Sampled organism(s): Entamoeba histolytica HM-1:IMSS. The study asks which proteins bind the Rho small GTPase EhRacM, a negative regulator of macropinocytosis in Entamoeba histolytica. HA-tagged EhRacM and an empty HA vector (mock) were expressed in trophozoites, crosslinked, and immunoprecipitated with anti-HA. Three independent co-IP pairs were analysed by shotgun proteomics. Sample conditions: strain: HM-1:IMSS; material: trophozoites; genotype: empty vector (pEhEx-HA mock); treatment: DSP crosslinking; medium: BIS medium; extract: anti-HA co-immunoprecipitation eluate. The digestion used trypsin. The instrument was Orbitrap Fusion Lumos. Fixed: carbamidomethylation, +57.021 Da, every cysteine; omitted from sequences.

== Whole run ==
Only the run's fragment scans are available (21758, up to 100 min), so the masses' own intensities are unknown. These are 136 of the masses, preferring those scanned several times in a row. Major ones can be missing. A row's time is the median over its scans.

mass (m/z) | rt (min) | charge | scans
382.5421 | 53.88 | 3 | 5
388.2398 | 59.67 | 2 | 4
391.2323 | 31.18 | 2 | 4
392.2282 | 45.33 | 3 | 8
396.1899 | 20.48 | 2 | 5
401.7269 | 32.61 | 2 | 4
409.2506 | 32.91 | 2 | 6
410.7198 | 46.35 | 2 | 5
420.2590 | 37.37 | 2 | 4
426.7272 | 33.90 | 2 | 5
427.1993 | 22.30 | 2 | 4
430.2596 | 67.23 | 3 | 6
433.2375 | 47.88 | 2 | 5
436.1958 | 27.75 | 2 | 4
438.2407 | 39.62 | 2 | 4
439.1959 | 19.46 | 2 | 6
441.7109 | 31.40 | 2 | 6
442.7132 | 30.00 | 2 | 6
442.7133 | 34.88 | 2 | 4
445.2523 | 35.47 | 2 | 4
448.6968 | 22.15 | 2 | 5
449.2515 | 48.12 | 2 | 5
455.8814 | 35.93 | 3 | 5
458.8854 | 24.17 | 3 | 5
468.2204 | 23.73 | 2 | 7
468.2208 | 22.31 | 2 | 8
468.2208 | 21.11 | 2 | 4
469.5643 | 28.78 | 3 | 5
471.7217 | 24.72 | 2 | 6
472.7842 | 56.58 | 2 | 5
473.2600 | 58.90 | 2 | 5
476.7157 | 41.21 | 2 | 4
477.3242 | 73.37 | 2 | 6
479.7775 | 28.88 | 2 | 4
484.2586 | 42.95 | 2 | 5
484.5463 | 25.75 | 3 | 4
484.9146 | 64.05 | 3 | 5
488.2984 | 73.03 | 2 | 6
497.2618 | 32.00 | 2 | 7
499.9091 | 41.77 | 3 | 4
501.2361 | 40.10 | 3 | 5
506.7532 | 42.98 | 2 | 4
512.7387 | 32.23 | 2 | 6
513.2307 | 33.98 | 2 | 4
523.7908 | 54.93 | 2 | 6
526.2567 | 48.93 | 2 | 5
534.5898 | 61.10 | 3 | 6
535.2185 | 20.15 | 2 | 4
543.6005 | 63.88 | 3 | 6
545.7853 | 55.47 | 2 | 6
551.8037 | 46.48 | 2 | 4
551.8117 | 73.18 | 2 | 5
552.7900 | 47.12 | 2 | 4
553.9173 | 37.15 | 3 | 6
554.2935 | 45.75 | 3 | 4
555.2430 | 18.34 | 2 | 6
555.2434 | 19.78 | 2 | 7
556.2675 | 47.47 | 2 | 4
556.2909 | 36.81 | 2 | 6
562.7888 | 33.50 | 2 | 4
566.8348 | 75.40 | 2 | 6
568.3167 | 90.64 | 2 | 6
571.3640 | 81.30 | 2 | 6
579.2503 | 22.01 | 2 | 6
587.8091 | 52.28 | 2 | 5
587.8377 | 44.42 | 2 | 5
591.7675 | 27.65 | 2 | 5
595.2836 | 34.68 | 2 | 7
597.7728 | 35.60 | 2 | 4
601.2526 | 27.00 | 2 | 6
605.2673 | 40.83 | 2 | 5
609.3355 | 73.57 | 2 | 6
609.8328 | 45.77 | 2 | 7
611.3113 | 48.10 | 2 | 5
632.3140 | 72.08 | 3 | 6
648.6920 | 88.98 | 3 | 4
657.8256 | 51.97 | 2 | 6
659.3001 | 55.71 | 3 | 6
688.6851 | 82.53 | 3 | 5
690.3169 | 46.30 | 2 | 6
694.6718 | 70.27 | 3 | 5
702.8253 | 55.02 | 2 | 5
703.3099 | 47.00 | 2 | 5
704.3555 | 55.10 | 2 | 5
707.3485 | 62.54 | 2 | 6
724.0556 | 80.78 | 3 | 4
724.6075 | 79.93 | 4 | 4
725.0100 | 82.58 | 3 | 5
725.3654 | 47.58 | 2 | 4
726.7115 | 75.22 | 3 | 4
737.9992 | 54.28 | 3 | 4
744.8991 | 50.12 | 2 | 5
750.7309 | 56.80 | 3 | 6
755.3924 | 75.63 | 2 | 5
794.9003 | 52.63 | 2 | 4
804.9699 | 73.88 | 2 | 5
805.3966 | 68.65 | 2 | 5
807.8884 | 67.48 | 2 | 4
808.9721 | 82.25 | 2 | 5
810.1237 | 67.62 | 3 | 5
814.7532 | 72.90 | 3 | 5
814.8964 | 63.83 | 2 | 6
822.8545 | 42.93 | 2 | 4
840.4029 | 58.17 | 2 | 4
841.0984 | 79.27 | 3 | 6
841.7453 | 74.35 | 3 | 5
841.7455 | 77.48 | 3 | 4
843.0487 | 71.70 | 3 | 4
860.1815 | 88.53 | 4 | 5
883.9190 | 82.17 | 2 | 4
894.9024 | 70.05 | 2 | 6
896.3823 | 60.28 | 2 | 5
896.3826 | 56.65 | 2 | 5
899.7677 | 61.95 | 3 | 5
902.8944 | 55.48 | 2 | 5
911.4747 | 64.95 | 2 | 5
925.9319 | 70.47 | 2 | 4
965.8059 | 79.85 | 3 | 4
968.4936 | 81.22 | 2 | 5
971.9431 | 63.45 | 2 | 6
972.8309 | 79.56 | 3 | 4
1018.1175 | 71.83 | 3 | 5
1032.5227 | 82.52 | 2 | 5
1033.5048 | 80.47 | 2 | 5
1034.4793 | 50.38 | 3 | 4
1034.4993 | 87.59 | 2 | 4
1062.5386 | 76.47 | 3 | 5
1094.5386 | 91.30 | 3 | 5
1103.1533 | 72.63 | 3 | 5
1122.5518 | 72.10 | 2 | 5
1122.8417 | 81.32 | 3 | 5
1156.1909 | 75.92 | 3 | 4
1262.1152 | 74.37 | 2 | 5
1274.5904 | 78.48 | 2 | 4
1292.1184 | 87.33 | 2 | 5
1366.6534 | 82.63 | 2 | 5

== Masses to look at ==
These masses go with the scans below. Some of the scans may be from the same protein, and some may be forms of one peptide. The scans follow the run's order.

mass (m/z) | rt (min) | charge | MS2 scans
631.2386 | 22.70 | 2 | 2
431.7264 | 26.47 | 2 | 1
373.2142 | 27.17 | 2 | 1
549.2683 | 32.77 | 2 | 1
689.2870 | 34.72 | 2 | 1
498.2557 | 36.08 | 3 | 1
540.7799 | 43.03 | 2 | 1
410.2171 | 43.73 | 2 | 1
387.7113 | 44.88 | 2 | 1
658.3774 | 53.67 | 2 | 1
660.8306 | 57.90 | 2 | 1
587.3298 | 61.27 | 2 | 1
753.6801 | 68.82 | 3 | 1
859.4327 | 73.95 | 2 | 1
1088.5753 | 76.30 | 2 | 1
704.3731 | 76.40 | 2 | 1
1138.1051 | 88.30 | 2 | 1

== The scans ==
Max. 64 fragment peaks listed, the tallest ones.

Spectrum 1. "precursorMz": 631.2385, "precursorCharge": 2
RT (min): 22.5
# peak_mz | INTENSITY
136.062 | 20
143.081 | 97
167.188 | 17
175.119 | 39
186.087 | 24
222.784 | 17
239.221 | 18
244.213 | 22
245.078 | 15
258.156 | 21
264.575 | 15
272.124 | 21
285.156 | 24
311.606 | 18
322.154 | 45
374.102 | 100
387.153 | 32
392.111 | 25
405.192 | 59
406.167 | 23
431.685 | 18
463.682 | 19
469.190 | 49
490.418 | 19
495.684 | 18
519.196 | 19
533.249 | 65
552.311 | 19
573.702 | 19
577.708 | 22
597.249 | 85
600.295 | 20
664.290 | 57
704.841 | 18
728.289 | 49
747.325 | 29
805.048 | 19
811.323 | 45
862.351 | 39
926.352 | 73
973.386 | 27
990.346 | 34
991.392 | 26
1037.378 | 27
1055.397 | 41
Peak labels: no assignments
Ranking: unidentified

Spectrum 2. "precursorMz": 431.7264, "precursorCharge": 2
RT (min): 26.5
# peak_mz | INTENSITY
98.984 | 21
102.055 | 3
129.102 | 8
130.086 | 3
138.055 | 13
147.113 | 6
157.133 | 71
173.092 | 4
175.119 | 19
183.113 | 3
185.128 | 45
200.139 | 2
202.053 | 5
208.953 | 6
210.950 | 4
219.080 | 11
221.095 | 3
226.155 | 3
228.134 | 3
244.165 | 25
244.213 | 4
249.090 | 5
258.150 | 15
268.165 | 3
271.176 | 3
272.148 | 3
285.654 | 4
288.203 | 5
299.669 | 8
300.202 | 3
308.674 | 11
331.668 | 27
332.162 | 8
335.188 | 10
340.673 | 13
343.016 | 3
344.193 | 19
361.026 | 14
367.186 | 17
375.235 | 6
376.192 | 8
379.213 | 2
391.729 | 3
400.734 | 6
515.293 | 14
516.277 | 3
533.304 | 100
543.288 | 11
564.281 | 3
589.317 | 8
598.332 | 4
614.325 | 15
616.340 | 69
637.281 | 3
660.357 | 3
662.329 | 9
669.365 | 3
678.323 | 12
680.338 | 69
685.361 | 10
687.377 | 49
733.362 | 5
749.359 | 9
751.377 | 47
Peak labels:
157.133  a2
185.128  b2
175.119  y1
614.325  y5-CH4SO
678.323  y5
685.361  y6-CH4SO
749.359  y6
288.203  y2
102.055  immonium E
564.281  y4
271.176  a3
Ranking: {"LANEM(+15.99)IR": 0.99}
Source protein: Alanine--tRNA ligase (EHI_198790, C4LWS5)

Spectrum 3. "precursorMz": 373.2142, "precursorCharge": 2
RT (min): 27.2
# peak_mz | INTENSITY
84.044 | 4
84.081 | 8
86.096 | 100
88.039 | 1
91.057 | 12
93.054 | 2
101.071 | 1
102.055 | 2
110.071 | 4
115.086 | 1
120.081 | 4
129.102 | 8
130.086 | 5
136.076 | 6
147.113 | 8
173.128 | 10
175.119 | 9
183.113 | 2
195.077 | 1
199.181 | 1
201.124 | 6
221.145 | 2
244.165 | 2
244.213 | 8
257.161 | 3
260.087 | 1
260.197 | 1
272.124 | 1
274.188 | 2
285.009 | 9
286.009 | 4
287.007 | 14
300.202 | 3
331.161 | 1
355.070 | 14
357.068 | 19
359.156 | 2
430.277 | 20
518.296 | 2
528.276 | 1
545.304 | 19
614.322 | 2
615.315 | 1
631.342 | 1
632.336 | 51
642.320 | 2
Peak labels:
86.096  immonium L/I
632.336  y6
430.277  y4
545.304  y5
173.128  a2
175.119  y1
201.124  b2
257.161  y2-NH3
614.322  y6-H2O
274.188  y2
359.156  SDGV internal
183.113  b2-H2O
272.124  DGV internal
615.315  y6-NH3
528.276  y5-NH3
260.087  SDG internal
88.039  immonium D
Ranking: {"ISDGVVR": 0.90}
Source protein: Alanine--tRNA ligase (EHI_198790, C4LWS5)

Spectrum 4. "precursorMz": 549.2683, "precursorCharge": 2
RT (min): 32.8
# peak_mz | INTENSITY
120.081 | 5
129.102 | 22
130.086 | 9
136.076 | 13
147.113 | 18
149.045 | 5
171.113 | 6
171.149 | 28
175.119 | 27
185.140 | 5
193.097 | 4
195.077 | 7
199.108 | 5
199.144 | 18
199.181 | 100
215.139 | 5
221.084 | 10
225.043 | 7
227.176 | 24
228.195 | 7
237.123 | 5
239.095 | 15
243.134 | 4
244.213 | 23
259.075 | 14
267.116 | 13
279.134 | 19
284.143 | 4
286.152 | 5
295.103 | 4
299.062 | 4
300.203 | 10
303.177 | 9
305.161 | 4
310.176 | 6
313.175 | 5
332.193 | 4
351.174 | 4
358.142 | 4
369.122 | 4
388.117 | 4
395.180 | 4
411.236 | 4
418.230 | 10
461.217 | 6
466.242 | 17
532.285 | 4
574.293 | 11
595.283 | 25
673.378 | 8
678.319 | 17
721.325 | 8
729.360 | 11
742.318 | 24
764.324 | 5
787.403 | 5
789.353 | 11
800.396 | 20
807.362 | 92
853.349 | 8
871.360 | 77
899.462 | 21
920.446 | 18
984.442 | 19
Peak labels:
199.181  a2
807.362  y6-CH4SO
871.360  y6
175.119  y1
595.283  y4
742.318  y5
227.176  b2
984.442  y7
920.446  y7-CH4SO
678.319  y5-CH4SO
466.242  y3
136.076  immonium Y
303.177  y2
853.349  y6-H2O
286.152  y2-NH3
Ranking: {"IIEM(+15.99)EYQR": 0.99}
Source protein: Alanine--tRNA ligase (EHI_198790, C4LWS5)

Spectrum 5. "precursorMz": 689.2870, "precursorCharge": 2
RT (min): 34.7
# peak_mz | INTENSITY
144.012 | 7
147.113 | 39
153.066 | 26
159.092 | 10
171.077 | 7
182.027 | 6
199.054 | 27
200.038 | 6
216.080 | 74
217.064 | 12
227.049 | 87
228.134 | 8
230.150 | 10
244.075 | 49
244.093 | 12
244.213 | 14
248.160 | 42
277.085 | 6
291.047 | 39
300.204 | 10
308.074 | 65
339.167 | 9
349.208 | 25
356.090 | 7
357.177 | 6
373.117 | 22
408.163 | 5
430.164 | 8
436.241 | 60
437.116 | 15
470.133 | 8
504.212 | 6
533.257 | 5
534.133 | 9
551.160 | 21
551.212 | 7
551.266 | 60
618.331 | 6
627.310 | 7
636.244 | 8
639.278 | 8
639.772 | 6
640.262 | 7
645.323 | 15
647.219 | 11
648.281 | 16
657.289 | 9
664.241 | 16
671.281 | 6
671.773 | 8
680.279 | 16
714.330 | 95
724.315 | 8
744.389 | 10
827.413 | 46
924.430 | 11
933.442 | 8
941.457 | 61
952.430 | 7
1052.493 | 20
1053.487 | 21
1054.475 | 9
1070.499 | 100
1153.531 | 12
Peak labels:
1070.499  y9
714.330  y6
308.074  b2
941.457  y8
436.241  y4
551.266  y5
244.075  b2-CH4SO
827.413  y7
248.160  y2
147.113  y1
349.208  y3
373.117  b3-CH4SO
551.160  b4
1053.487  y9-H2O M+1
1052.493  y9-H2O
680.279  precursor-H2O++
664.241  b5
437.116  b3
244.093  EN internal
1153.531  y10-CH4SO
924.430  y8-NH3
647.219  b5-NH3
230.150  y2-H2O
339.167  ENL-H2O internal
657.289  precursor-CH4SO++
534.133  b4-NH3
636.244  a5
228.134  NL internal
357.177  ENL internal
277.085  M(+15.99)E internal
504.212  M(+15.99)ENL internal
533.257  y5-H2O
Ranking: {"CM(+15.99)ENLYDSTTK": 0.99}
Source protein: Tetraspanin family protein (EHI_107790, C4M9J5)

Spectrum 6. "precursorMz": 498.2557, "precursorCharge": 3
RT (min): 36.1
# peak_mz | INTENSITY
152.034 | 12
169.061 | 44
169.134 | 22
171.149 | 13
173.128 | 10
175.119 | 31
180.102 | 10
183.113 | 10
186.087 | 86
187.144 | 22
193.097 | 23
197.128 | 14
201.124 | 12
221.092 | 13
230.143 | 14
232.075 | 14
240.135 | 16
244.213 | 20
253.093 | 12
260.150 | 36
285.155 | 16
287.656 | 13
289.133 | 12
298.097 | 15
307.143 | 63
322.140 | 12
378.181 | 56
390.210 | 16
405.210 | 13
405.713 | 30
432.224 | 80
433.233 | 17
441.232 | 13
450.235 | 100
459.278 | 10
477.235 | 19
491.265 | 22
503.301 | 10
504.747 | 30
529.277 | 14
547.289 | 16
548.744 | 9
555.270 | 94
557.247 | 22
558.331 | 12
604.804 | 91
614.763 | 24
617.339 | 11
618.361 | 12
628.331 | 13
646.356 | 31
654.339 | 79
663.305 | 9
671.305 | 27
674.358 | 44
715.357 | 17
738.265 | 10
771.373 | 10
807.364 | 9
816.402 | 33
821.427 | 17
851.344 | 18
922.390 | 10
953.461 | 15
Peak labels:
555.270  y9++
604.804  y10++
186.087  b2
654.339  y11++
169.061  b2-NH3
175.119  y1
504.747  y8++
285.155  b3
230.143  y3++
287.656  y4++
322.140  TGY internal
459.278  y3
771.373  y6-NH3
Ranking: {"GQVVTGYVDDQRR": 0.99}
Source protein: Alanine--tRNA ligase (EHI_198790, C4LWS5)
Likely co-fragmented peptide: KGYTPVLDCHTSHIACK (4+, m/z 497.49): y2 307.143, y3 378.181, b4 450.235, y4 491.265, b5 547.289, b6 646.356, y6 715.357, y7 816.402, y8 953.461

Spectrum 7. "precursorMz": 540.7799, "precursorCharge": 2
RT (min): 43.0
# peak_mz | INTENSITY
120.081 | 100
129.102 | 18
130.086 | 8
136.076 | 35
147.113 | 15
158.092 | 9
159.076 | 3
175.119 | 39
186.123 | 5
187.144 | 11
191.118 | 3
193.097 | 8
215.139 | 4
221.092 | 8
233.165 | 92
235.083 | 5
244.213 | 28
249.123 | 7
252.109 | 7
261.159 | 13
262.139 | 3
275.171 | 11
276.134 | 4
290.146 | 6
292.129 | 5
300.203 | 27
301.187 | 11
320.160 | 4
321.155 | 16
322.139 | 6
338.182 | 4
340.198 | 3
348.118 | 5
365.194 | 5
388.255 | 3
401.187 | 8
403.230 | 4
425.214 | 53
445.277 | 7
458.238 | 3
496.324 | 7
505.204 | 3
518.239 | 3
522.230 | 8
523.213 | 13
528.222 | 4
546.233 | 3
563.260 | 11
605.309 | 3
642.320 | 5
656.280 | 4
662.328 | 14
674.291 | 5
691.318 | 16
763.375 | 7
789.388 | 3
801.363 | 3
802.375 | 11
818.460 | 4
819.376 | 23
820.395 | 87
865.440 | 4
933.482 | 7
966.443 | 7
Peak labels:
120.081  immonium F
233.165  a2
820.395  y9
129.102  y1-H2O
147.113  y1
662.328  y7
261.159  b2
275.171  y3
130.086  y1-NH3
933.482  y10
445.277  y5
763.375  y8
159.076  GT internal
388.255  y4
605.309  y6
458.238  b5-H2O
Ranking: {"FIGTGCGIGAK": 0.99}
Source protein: Alanine--tRNA ligase (EHI_198790, C4LWS5)

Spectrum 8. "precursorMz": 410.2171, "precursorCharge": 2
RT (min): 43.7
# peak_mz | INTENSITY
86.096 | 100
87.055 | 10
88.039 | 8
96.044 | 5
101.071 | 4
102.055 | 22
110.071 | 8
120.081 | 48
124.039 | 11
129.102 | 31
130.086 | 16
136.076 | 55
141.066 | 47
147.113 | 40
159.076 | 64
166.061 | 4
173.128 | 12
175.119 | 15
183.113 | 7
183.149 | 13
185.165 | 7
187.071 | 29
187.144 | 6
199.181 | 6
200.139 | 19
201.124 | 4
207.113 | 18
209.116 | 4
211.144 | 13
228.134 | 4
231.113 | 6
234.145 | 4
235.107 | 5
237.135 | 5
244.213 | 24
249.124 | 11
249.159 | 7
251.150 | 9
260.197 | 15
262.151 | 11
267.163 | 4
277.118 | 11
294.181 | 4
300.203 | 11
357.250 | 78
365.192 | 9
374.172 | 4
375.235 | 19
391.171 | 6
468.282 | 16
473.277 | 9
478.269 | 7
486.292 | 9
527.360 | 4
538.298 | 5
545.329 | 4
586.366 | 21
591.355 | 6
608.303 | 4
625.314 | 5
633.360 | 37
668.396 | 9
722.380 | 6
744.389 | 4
Peak labels:
86.096  immonium L/I
357.250  y3
159.076  a2
120.081  immonium F
147.113  y1
633.360  y5
129.102  y1-H2O
187.071  b2
102.055  immonium E
468.282  y4-H2O
130.086  y1-NH3
260.197  y2
211.144  PL internal
183.149  PL-CO internal
277.118  EF internal
249.124  EF-CO internal
486.292  y4
744.389  y6-H2O
374.172  FEP internal
Ranking: {"GEFEPLK": 0.99}
Source protein: Alanine--tRNA ligase (EHI_198790, C4LWS5)

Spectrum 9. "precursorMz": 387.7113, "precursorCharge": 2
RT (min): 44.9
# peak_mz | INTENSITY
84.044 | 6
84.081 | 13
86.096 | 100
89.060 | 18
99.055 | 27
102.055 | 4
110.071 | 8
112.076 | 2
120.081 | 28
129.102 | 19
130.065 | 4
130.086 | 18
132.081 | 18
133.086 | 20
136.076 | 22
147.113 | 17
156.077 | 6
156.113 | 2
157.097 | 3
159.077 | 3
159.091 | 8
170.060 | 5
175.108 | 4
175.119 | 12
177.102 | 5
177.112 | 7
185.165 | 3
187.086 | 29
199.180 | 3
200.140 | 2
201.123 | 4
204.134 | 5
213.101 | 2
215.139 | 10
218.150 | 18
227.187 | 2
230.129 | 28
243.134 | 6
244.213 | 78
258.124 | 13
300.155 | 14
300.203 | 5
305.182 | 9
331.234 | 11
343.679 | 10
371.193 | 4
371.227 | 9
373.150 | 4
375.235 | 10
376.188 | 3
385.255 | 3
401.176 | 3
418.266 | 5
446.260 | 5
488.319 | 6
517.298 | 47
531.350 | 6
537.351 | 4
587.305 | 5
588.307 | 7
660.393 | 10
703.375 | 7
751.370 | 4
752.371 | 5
Peak labels:
86.096  immonium L/I
517.298  y5
230.129  a2
129.102  y1-H2O
218.150  y2
130.086  y1-NH3
147.113  y1
300.155  ADI internal
84.081  immonium K-NH3
258.124  b2
331.234  y3
343.679  y6-NH3++
159.091  immonium W
703.375  y6
446.260  y4
371.193  ADIA internal
373.150  WAD internal
201.123  y2-NH3
200.140  y2-H2O
Ranking: {"AWADIAK": 0.99}
Source protein: Alanine--tRNA ligase (EHI_198790, C4LWS5)

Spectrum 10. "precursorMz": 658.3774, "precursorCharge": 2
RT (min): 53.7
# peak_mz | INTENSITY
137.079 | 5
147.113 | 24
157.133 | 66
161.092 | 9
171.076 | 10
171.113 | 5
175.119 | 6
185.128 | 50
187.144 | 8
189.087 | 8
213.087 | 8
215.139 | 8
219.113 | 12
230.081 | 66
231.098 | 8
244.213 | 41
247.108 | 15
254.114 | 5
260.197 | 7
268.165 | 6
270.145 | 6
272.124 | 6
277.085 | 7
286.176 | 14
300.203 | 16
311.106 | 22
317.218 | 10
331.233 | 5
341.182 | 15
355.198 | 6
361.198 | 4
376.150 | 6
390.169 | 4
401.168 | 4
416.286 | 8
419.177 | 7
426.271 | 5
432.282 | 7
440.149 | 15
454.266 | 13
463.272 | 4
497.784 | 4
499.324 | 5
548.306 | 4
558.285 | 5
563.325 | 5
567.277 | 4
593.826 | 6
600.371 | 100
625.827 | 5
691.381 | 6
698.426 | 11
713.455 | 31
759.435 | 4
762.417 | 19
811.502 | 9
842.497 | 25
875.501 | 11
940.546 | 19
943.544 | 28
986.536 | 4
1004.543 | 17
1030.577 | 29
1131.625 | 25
Peak labels:
600.371  y6
157.133  a2
185.128  b2
713.455  y7
1030.577  y10
943.544  y9
842.497  y8
1131.625  y11
147.113  y1
341.182  PATA internal
286.176  b3
454.266  PATAI internal
171.076  TS-H2O internal
161.092  TS-CO internal
215.139  LT internal
213.087  TE-H2O internal
189.087  TS internal
231.098  TE internal
187.144  LT-CO internal
432.282  y4
260.197  y2
419.177  TSTE internal
268.165  b3-H2O
355.198  b4-H2O
270.145  PAT internal
331.233  y3
463.272  y9-H2O++
Ranking: {"ALTSTEIPATAIK": 0.99}
Source protein: Alanine--tRNA ligase (EHI_198790, C4LWS5)
Likely co-fragmented peptide: YM(+15.99)ELAQM(+15.99)VGLK (2+, m/z 657.82): b2 311.106, y3 317.218, y4 416.286, b3 440.149, y5 563.325, y6 691.381, y7 762.417, y8 875.501, y9 1004.543

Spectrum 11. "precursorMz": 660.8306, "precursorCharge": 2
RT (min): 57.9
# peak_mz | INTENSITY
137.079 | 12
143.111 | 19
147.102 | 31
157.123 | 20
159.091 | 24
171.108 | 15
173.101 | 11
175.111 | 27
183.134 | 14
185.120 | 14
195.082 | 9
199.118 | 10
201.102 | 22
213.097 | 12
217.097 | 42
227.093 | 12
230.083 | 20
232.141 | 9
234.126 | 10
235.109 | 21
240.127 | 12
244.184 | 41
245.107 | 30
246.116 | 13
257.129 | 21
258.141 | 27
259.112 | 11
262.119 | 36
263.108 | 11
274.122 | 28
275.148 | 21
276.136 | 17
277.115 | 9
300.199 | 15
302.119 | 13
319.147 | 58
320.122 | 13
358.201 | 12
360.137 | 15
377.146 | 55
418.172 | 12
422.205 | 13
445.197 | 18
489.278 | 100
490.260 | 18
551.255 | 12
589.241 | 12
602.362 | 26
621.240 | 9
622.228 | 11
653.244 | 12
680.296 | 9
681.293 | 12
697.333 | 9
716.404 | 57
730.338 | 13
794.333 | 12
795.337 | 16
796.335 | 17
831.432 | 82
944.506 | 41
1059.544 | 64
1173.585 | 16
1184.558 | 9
Peak labels:
489.278  y5
831.432  y8
1059.544  y10
716.404  y7
377.146  b3
262.119  b2
602.362  y6
1173.585  y11
234.126  a2
232.141  y2
Ranking: {"FNDLDNIGISGR": 0.99}
Source protein: Alanine--tRNA ligase (EHI_198790, C4LWS5)

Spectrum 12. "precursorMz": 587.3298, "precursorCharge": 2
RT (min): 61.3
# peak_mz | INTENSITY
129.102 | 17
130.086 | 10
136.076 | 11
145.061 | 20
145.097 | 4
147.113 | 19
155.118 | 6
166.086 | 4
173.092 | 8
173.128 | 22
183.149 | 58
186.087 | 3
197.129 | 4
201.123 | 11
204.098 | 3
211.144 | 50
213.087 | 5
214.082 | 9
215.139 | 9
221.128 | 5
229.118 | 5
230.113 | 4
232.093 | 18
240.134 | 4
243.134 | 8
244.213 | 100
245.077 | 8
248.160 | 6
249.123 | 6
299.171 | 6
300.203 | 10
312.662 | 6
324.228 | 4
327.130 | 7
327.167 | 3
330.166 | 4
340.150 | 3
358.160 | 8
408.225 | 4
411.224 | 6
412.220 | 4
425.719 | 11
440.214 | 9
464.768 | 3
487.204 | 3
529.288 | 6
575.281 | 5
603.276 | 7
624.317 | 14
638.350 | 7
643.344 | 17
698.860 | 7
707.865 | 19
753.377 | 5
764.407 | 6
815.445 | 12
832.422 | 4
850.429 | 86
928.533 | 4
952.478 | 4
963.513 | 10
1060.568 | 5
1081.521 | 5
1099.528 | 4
Peak labels:
850.429  y7
183.149  a2
211.144  b2
147.113  y1
129.102  y1-H2O
136.076  immonium Y
425.719  y7++
963.513  y8
130.086  y1-NH3
440.214  IPDN internal
638.350  y5
603.276  PDNLY internal
327.130  PDN internal
411.224  y3
248.160  y2
1060.568  y9
753.377  y6
832.422  y7-H2O
324.228  b3
Ranking: {"LPIPDNLYTK": 0.99}
Source protein: Alanine--tRNA ligase (EHI_198790, C4LWS5)

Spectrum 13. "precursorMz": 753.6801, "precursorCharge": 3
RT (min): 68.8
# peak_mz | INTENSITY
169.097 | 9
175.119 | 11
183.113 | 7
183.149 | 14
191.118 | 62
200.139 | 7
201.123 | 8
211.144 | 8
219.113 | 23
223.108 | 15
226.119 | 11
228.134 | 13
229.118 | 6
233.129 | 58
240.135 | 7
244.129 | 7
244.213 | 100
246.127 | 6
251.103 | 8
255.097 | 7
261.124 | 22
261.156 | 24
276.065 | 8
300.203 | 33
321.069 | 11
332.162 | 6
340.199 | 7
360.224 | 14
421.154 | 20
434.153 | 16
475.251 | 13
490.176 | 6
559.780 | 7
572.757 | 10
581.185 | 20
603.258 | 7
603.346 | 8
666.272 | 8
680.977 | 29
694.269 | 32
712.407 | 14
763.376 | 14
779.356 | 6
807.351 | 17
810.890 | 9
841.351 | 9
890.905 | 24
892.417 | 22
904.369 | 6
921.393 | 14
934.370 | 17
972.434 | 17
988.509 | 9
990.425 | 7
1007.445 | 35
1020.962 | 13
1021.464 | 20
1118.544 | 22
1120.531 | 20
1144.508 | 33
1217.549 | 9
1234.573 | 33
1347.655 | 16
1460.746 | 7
Peak labels:
191.118  a2
1007.445  y8
1234.573  y10
694.269  PYCCL internal
680.977  y16+++
261.156  y2
890.905  y14++
219.113  b2
892.417  y7
421.154  PYC internal
1120.531  y9
581.185  PYCC internal
1021.464  y16++ M+1
807.351  PYCCLL internal
972.434  y15++
434.153  CCL internal
1347.655  y11
763.376  y6
360.224  y3
1020.962  y16++
475.251  y4
810.890  y13++
1217.549  y10-NH3
603.346  y5
990.425  y8-NH3
1460.746  y12
244.129  y2-NH3
332.162  APY internal
Ranking: {"FAPYCCLLNLDECKDVNK": 0.99}
Source protein: Alanine--tRNA ligase (EHI_198790, C4LWS5)

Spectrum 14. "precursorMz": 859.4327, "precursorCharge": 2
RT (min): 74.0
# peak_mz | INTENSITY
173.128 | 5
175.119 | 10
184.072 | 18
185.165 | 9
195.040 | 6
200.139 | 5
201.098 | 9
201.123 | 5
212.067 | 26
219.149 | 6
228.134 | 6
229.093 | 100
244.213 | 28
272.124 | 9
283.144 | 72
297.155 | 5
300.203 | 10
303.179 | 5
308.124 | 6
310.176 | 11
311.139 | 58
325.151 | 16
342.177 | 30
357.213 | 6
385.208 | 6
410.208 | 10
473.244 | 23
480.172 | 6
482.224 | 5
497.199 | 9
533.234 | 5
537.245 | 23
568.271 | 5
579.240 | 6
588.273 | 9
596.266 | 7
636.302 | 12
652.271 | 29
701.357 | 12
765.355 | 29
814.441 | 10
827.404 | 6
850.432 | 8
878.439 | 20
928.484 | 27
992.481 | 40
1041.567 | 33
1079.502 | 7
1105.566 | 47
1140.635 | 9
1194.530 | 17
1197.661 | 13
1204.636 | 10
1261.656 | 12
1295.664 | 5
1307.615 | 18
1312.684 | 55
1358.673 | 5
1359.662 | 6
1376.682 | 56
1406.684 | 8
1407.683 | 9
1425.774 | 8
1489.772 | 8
Peak labels:
229.093  b2
1105.566  y9
992.481  y8
1041.567  y9-CH4SO
342.177  b3
652.271  y5
765.355  y6
928.484  y8-CH4SO
212.067  b2-NH3
473.244  y4-CH4SO
537.245  y4
878.439  y7
325.151  b3-NH3
1197.661  y11-CH4SO
1261.656  y11
701.357  y6-CH4SO
1204.636  y10
175.119  y1
814.441  y7-CH4SO
1140.635  y10-CH4SO
588.273  y5-CH4SO
201.098  a2
850.432  precursor-NH3++
1358.673  y12-NH3
303.179  y2
Ranking: {"NNLNGVLNLLDSM(+15.99)QR as its M+1 isotope": 0.90}
Source protein: UDP-glucose 4-epimerase (EHI_192050, C4M746)

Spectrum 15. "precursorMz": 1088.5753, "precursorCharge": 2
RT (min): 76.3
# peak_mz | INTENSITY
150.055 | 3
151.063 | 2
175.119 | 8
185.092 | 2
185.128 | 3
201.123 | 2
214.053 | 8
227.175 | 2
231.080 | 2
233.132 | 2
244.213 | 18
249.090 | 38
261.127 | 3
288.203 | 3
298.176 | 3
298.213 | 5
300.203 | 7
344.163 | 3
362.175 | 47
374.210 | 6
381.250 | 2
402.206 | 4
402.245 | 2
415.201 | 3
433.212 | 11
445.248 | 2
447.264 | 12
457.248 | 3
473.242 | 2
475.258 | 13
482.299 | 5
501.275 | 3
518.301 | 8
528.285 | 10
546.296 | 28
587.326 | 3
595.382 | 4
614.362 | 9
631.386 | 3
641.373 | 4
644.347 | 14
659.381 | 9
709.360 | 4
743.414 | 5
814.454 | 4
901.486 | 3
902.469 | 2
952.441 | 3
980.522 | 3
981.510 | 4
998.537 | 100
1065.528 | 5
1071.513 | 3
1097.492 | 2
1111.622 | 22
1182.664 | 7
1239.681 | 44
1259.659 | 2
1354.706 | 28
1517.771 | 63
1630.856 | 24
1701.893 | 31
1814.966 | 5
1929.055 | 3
Peak labels:
998.537  y11
1517.771  y16
362.175  b3
1239.681  y14
249.090  b2
1701.893  y18
546.296  b5
1354.706  y15
1630.856  y17
1111.622  y12
644.347  y7
475.258  b4
447.264  a4
528.285  b5-H2O
659.381  b6
518.301  a5
175.119  y1
1182.664  y13
374.210  M(+15.99)LI internal
1814.966  y19
482.299  b5-CH4SO
743.414  y8
298.213  LIA internal
1065.528  b10
641.373  b6-H2O
814.454  y9
981.510  y11-NH3
595.382  b6-CH4SO
901.486  y10
631.386  a6
344.163  b3-H2O
288.203  y2
587.326  y6
298.176  b3-CH4SO
980.522  y11-H2O
261.127  M(+15.99)L internal
457.248  b4-H2O
185.128  IA internal
185.092  b2-CH4SO
233.132  M(+15.99)L-CO internal
402.245  y3
231.080  b2-H2O
445.248  M(+15.99)LIA internal
227.175  LI internal
Ranking: {"TM(+15.99)LIAIYDGALPSAVGGGANLR": 0.99}
Source protein: Alanine--tRNA ligase (EHI_198790, C4LWS5)

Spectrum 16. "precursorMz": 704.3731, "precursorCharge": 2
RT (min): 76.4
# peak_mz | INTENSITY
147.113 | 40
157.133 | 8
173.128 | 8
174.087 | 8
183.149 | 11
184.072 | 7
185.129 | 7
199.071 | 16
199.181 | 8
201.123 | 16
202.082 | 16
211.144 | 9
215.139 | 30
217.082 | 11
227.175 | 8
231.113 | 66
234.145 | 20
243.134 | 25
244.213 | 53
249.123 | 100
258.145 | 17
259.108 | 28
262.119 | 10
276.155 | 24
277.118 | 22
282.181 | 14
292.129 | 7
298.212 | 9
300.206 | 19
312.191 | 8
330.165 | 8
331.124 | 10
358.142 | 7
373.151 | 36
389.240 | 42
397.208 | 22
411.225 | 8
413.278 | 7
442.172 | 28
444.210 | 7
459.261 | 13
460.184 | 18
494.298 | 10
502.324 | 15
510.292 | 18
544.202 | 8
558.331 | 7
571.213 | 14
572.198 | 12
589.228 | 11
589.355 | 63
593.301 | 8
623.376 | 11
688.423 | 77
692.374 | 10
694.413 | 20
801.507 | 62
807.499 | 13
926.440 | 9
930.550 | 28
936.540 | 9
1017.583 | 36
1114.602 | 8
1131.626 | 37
Peak labels:
249.123  a2
688.423  y6
589.355  y5
801.507  y7
389.240  y3
147.113  y1
1131.626  y10
1017.583  y9
373.151  b3-H2O
215.139  EI-CO internal
930.550  y8
259.108  b2-H2O
243.134  EI internal
276.155  y2
277.118  b2
460.184  b4-H2O
258.145  y2-H2O
199.071  SE-H2O internal
201.123  SI internal
202.082  NS internal
502.324  y4
217.082  SE internal
589.228  b5-H2O
262.119  FN internal
331.124  NSE internal
330.165  SEI internal
1114.602  y10-NH3
227.175  IL internal
199.181  IL-CO internal
173.128  SI-CO internal
174.087  NS-CO internal
413.278  IVSI internal
184.072  NS-H2O internal
444.210  NSEI internal
Ranking: {"EFNSEIVSILEK": 0.99}
Source protein: Alanine--tRNA ligase (EHI_198790, C4LWS5)

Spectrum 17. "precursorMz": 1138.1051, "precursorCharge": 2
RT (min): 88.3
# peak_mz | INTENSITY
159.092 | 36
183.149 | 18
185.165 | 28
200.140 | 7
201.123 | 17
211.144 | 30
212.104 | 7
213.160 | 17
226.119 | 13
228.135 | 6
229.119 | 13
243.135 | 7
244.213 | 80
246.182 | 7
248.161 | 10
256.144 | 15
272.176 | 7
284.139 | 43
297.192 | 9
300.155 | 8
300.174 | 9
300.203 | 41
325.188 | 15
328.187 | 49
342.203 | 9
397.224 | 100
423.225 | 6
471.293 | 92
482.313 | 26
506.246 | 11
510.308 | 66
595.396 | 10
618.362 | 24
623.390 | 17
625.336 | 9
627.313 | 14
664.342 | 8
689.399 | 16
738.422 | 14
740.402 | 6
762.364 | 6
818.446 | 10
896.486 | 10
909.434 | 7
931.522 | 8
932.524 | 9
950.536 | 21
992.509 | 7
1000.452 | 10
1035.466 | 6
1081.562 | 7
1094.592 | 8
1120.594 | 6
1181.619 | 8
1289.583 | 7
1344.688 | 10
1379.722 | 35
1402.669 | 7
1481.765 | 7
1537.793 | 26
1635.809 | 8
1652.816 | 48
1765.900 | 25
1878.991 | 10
Peak labels:
397.224  b3
471.293  y5
510.308  b4
1652.816  y16
284.139  PW internal
159.092  immonium W
1379.722  y13
211.144  b2
482.313  a4
1537.793  y15
1765.900  y17
618.362  y6
183.149  a2
201.123  IN(+0.98)-CO internal
623.390  b5
689.399  y7
256.144  PW-CO internal
325.188  PGAV internal
738.422  b6
226.119  PGA internal
229.119  IN(+0.98) internal
1344.688  b12
818.446  y8
896.486  b8
1878.991  y18
595.396  a5
625.336  PWLIN(+0.98) internal
932.524  y9 M+1
342.203  LIN(+0.98) internal
1094.592  b10
931.522  y9
300.155  TPT internal
1181.619  b11
1081.562  y20++
246.182  y2
243.135  LE internal
228.135  GAV internal
Ranking: {"IPWLIN(+0.98)GTPTSYLEAFPGAVK": 0.99}
Source protein: Alanine--tRNA ligase (EHI_198790, C4LWS5)

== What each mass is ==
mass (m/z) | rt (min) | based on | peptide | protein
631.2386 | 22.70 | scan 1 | unknown | -
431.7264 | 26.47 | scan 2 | LANEM(+15.99)IR | Alanine--tRNA ligase (C4LWS5)
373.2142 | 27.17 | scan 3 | ISDGVVR | Alanine--tRNA ligase (C4LWS5)
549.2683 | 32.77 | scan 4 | IIEM(+15.99)EYQR | Alanine--tRNA ligase (C4LWS5)
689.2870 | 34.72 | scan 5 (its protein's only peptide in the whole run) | CM(+15.99)ENLYDSTTK | Tetraspanin family protein (C4M9J5) (rests on one peptide)
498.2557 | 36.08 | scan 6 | GQVVTGYVDDQRR | Alanine--tRNA ligase (C4LWS5)
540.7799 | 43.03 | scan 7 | FIGTGCGIGAK | Alanine--tRNA ligase (C4LWS5)
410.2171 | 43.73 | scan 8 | GEFEPLK | Alanine--tRNA ligase (C4LWS5)
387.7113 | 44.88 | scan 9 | AWADIAK | Alanine--tRNA ligase (C4LWS5)
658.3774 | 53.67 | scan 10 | ALTSTEIPATAIK | Alanine--tRNA ligase (C4LWS5)
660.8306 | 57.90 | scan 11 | FNDLDNIGISGR | Alanine--tRNA ligase (C4LWS5)
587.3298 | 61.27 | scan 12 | LPIPDNLYTK | Alanine--tRNA ligase (C4LWS5)
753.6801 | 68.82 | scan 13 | FAPYCCLLNLDECKDVNK | Alanine--tRNA ligase (C4LWS5)
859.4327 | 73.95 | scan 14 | NNLNGVLNLLDSM(+15.99)QR as its M+1 isotope | UDP-glucose 4-epimerase (C4M746)
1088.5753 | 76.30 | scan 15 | TM(+15.99)LIAIYDGALPSAVGGGANLR | Alanine--tRNA ligase (C4LWS5)
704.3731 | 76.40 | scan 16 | EFNSEIVSILEK | Alanine--tRNA ligase (C4LWS5)
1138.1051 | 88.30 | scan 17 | IPWLIN(+0.98)GTPTSYLEAFPGAVK | Alanine--tRNA ligase (C4LWS5)

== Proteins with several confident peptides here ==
- Scans 2, 3, 4, 6, 7, 8, 9, 10, 11, 12, 13, 15, 16 and 17: 14 peptides of Alanine--tRNA ligase (EHI_198790, C4LWS5). These scans cover residues 75-85, 101-113, 160-171, 258-264, 277-297, 315-339, 368-389, 441-448, 496-505, 542-553, 623-635, 693-699 and 768-774 of its 980 residues.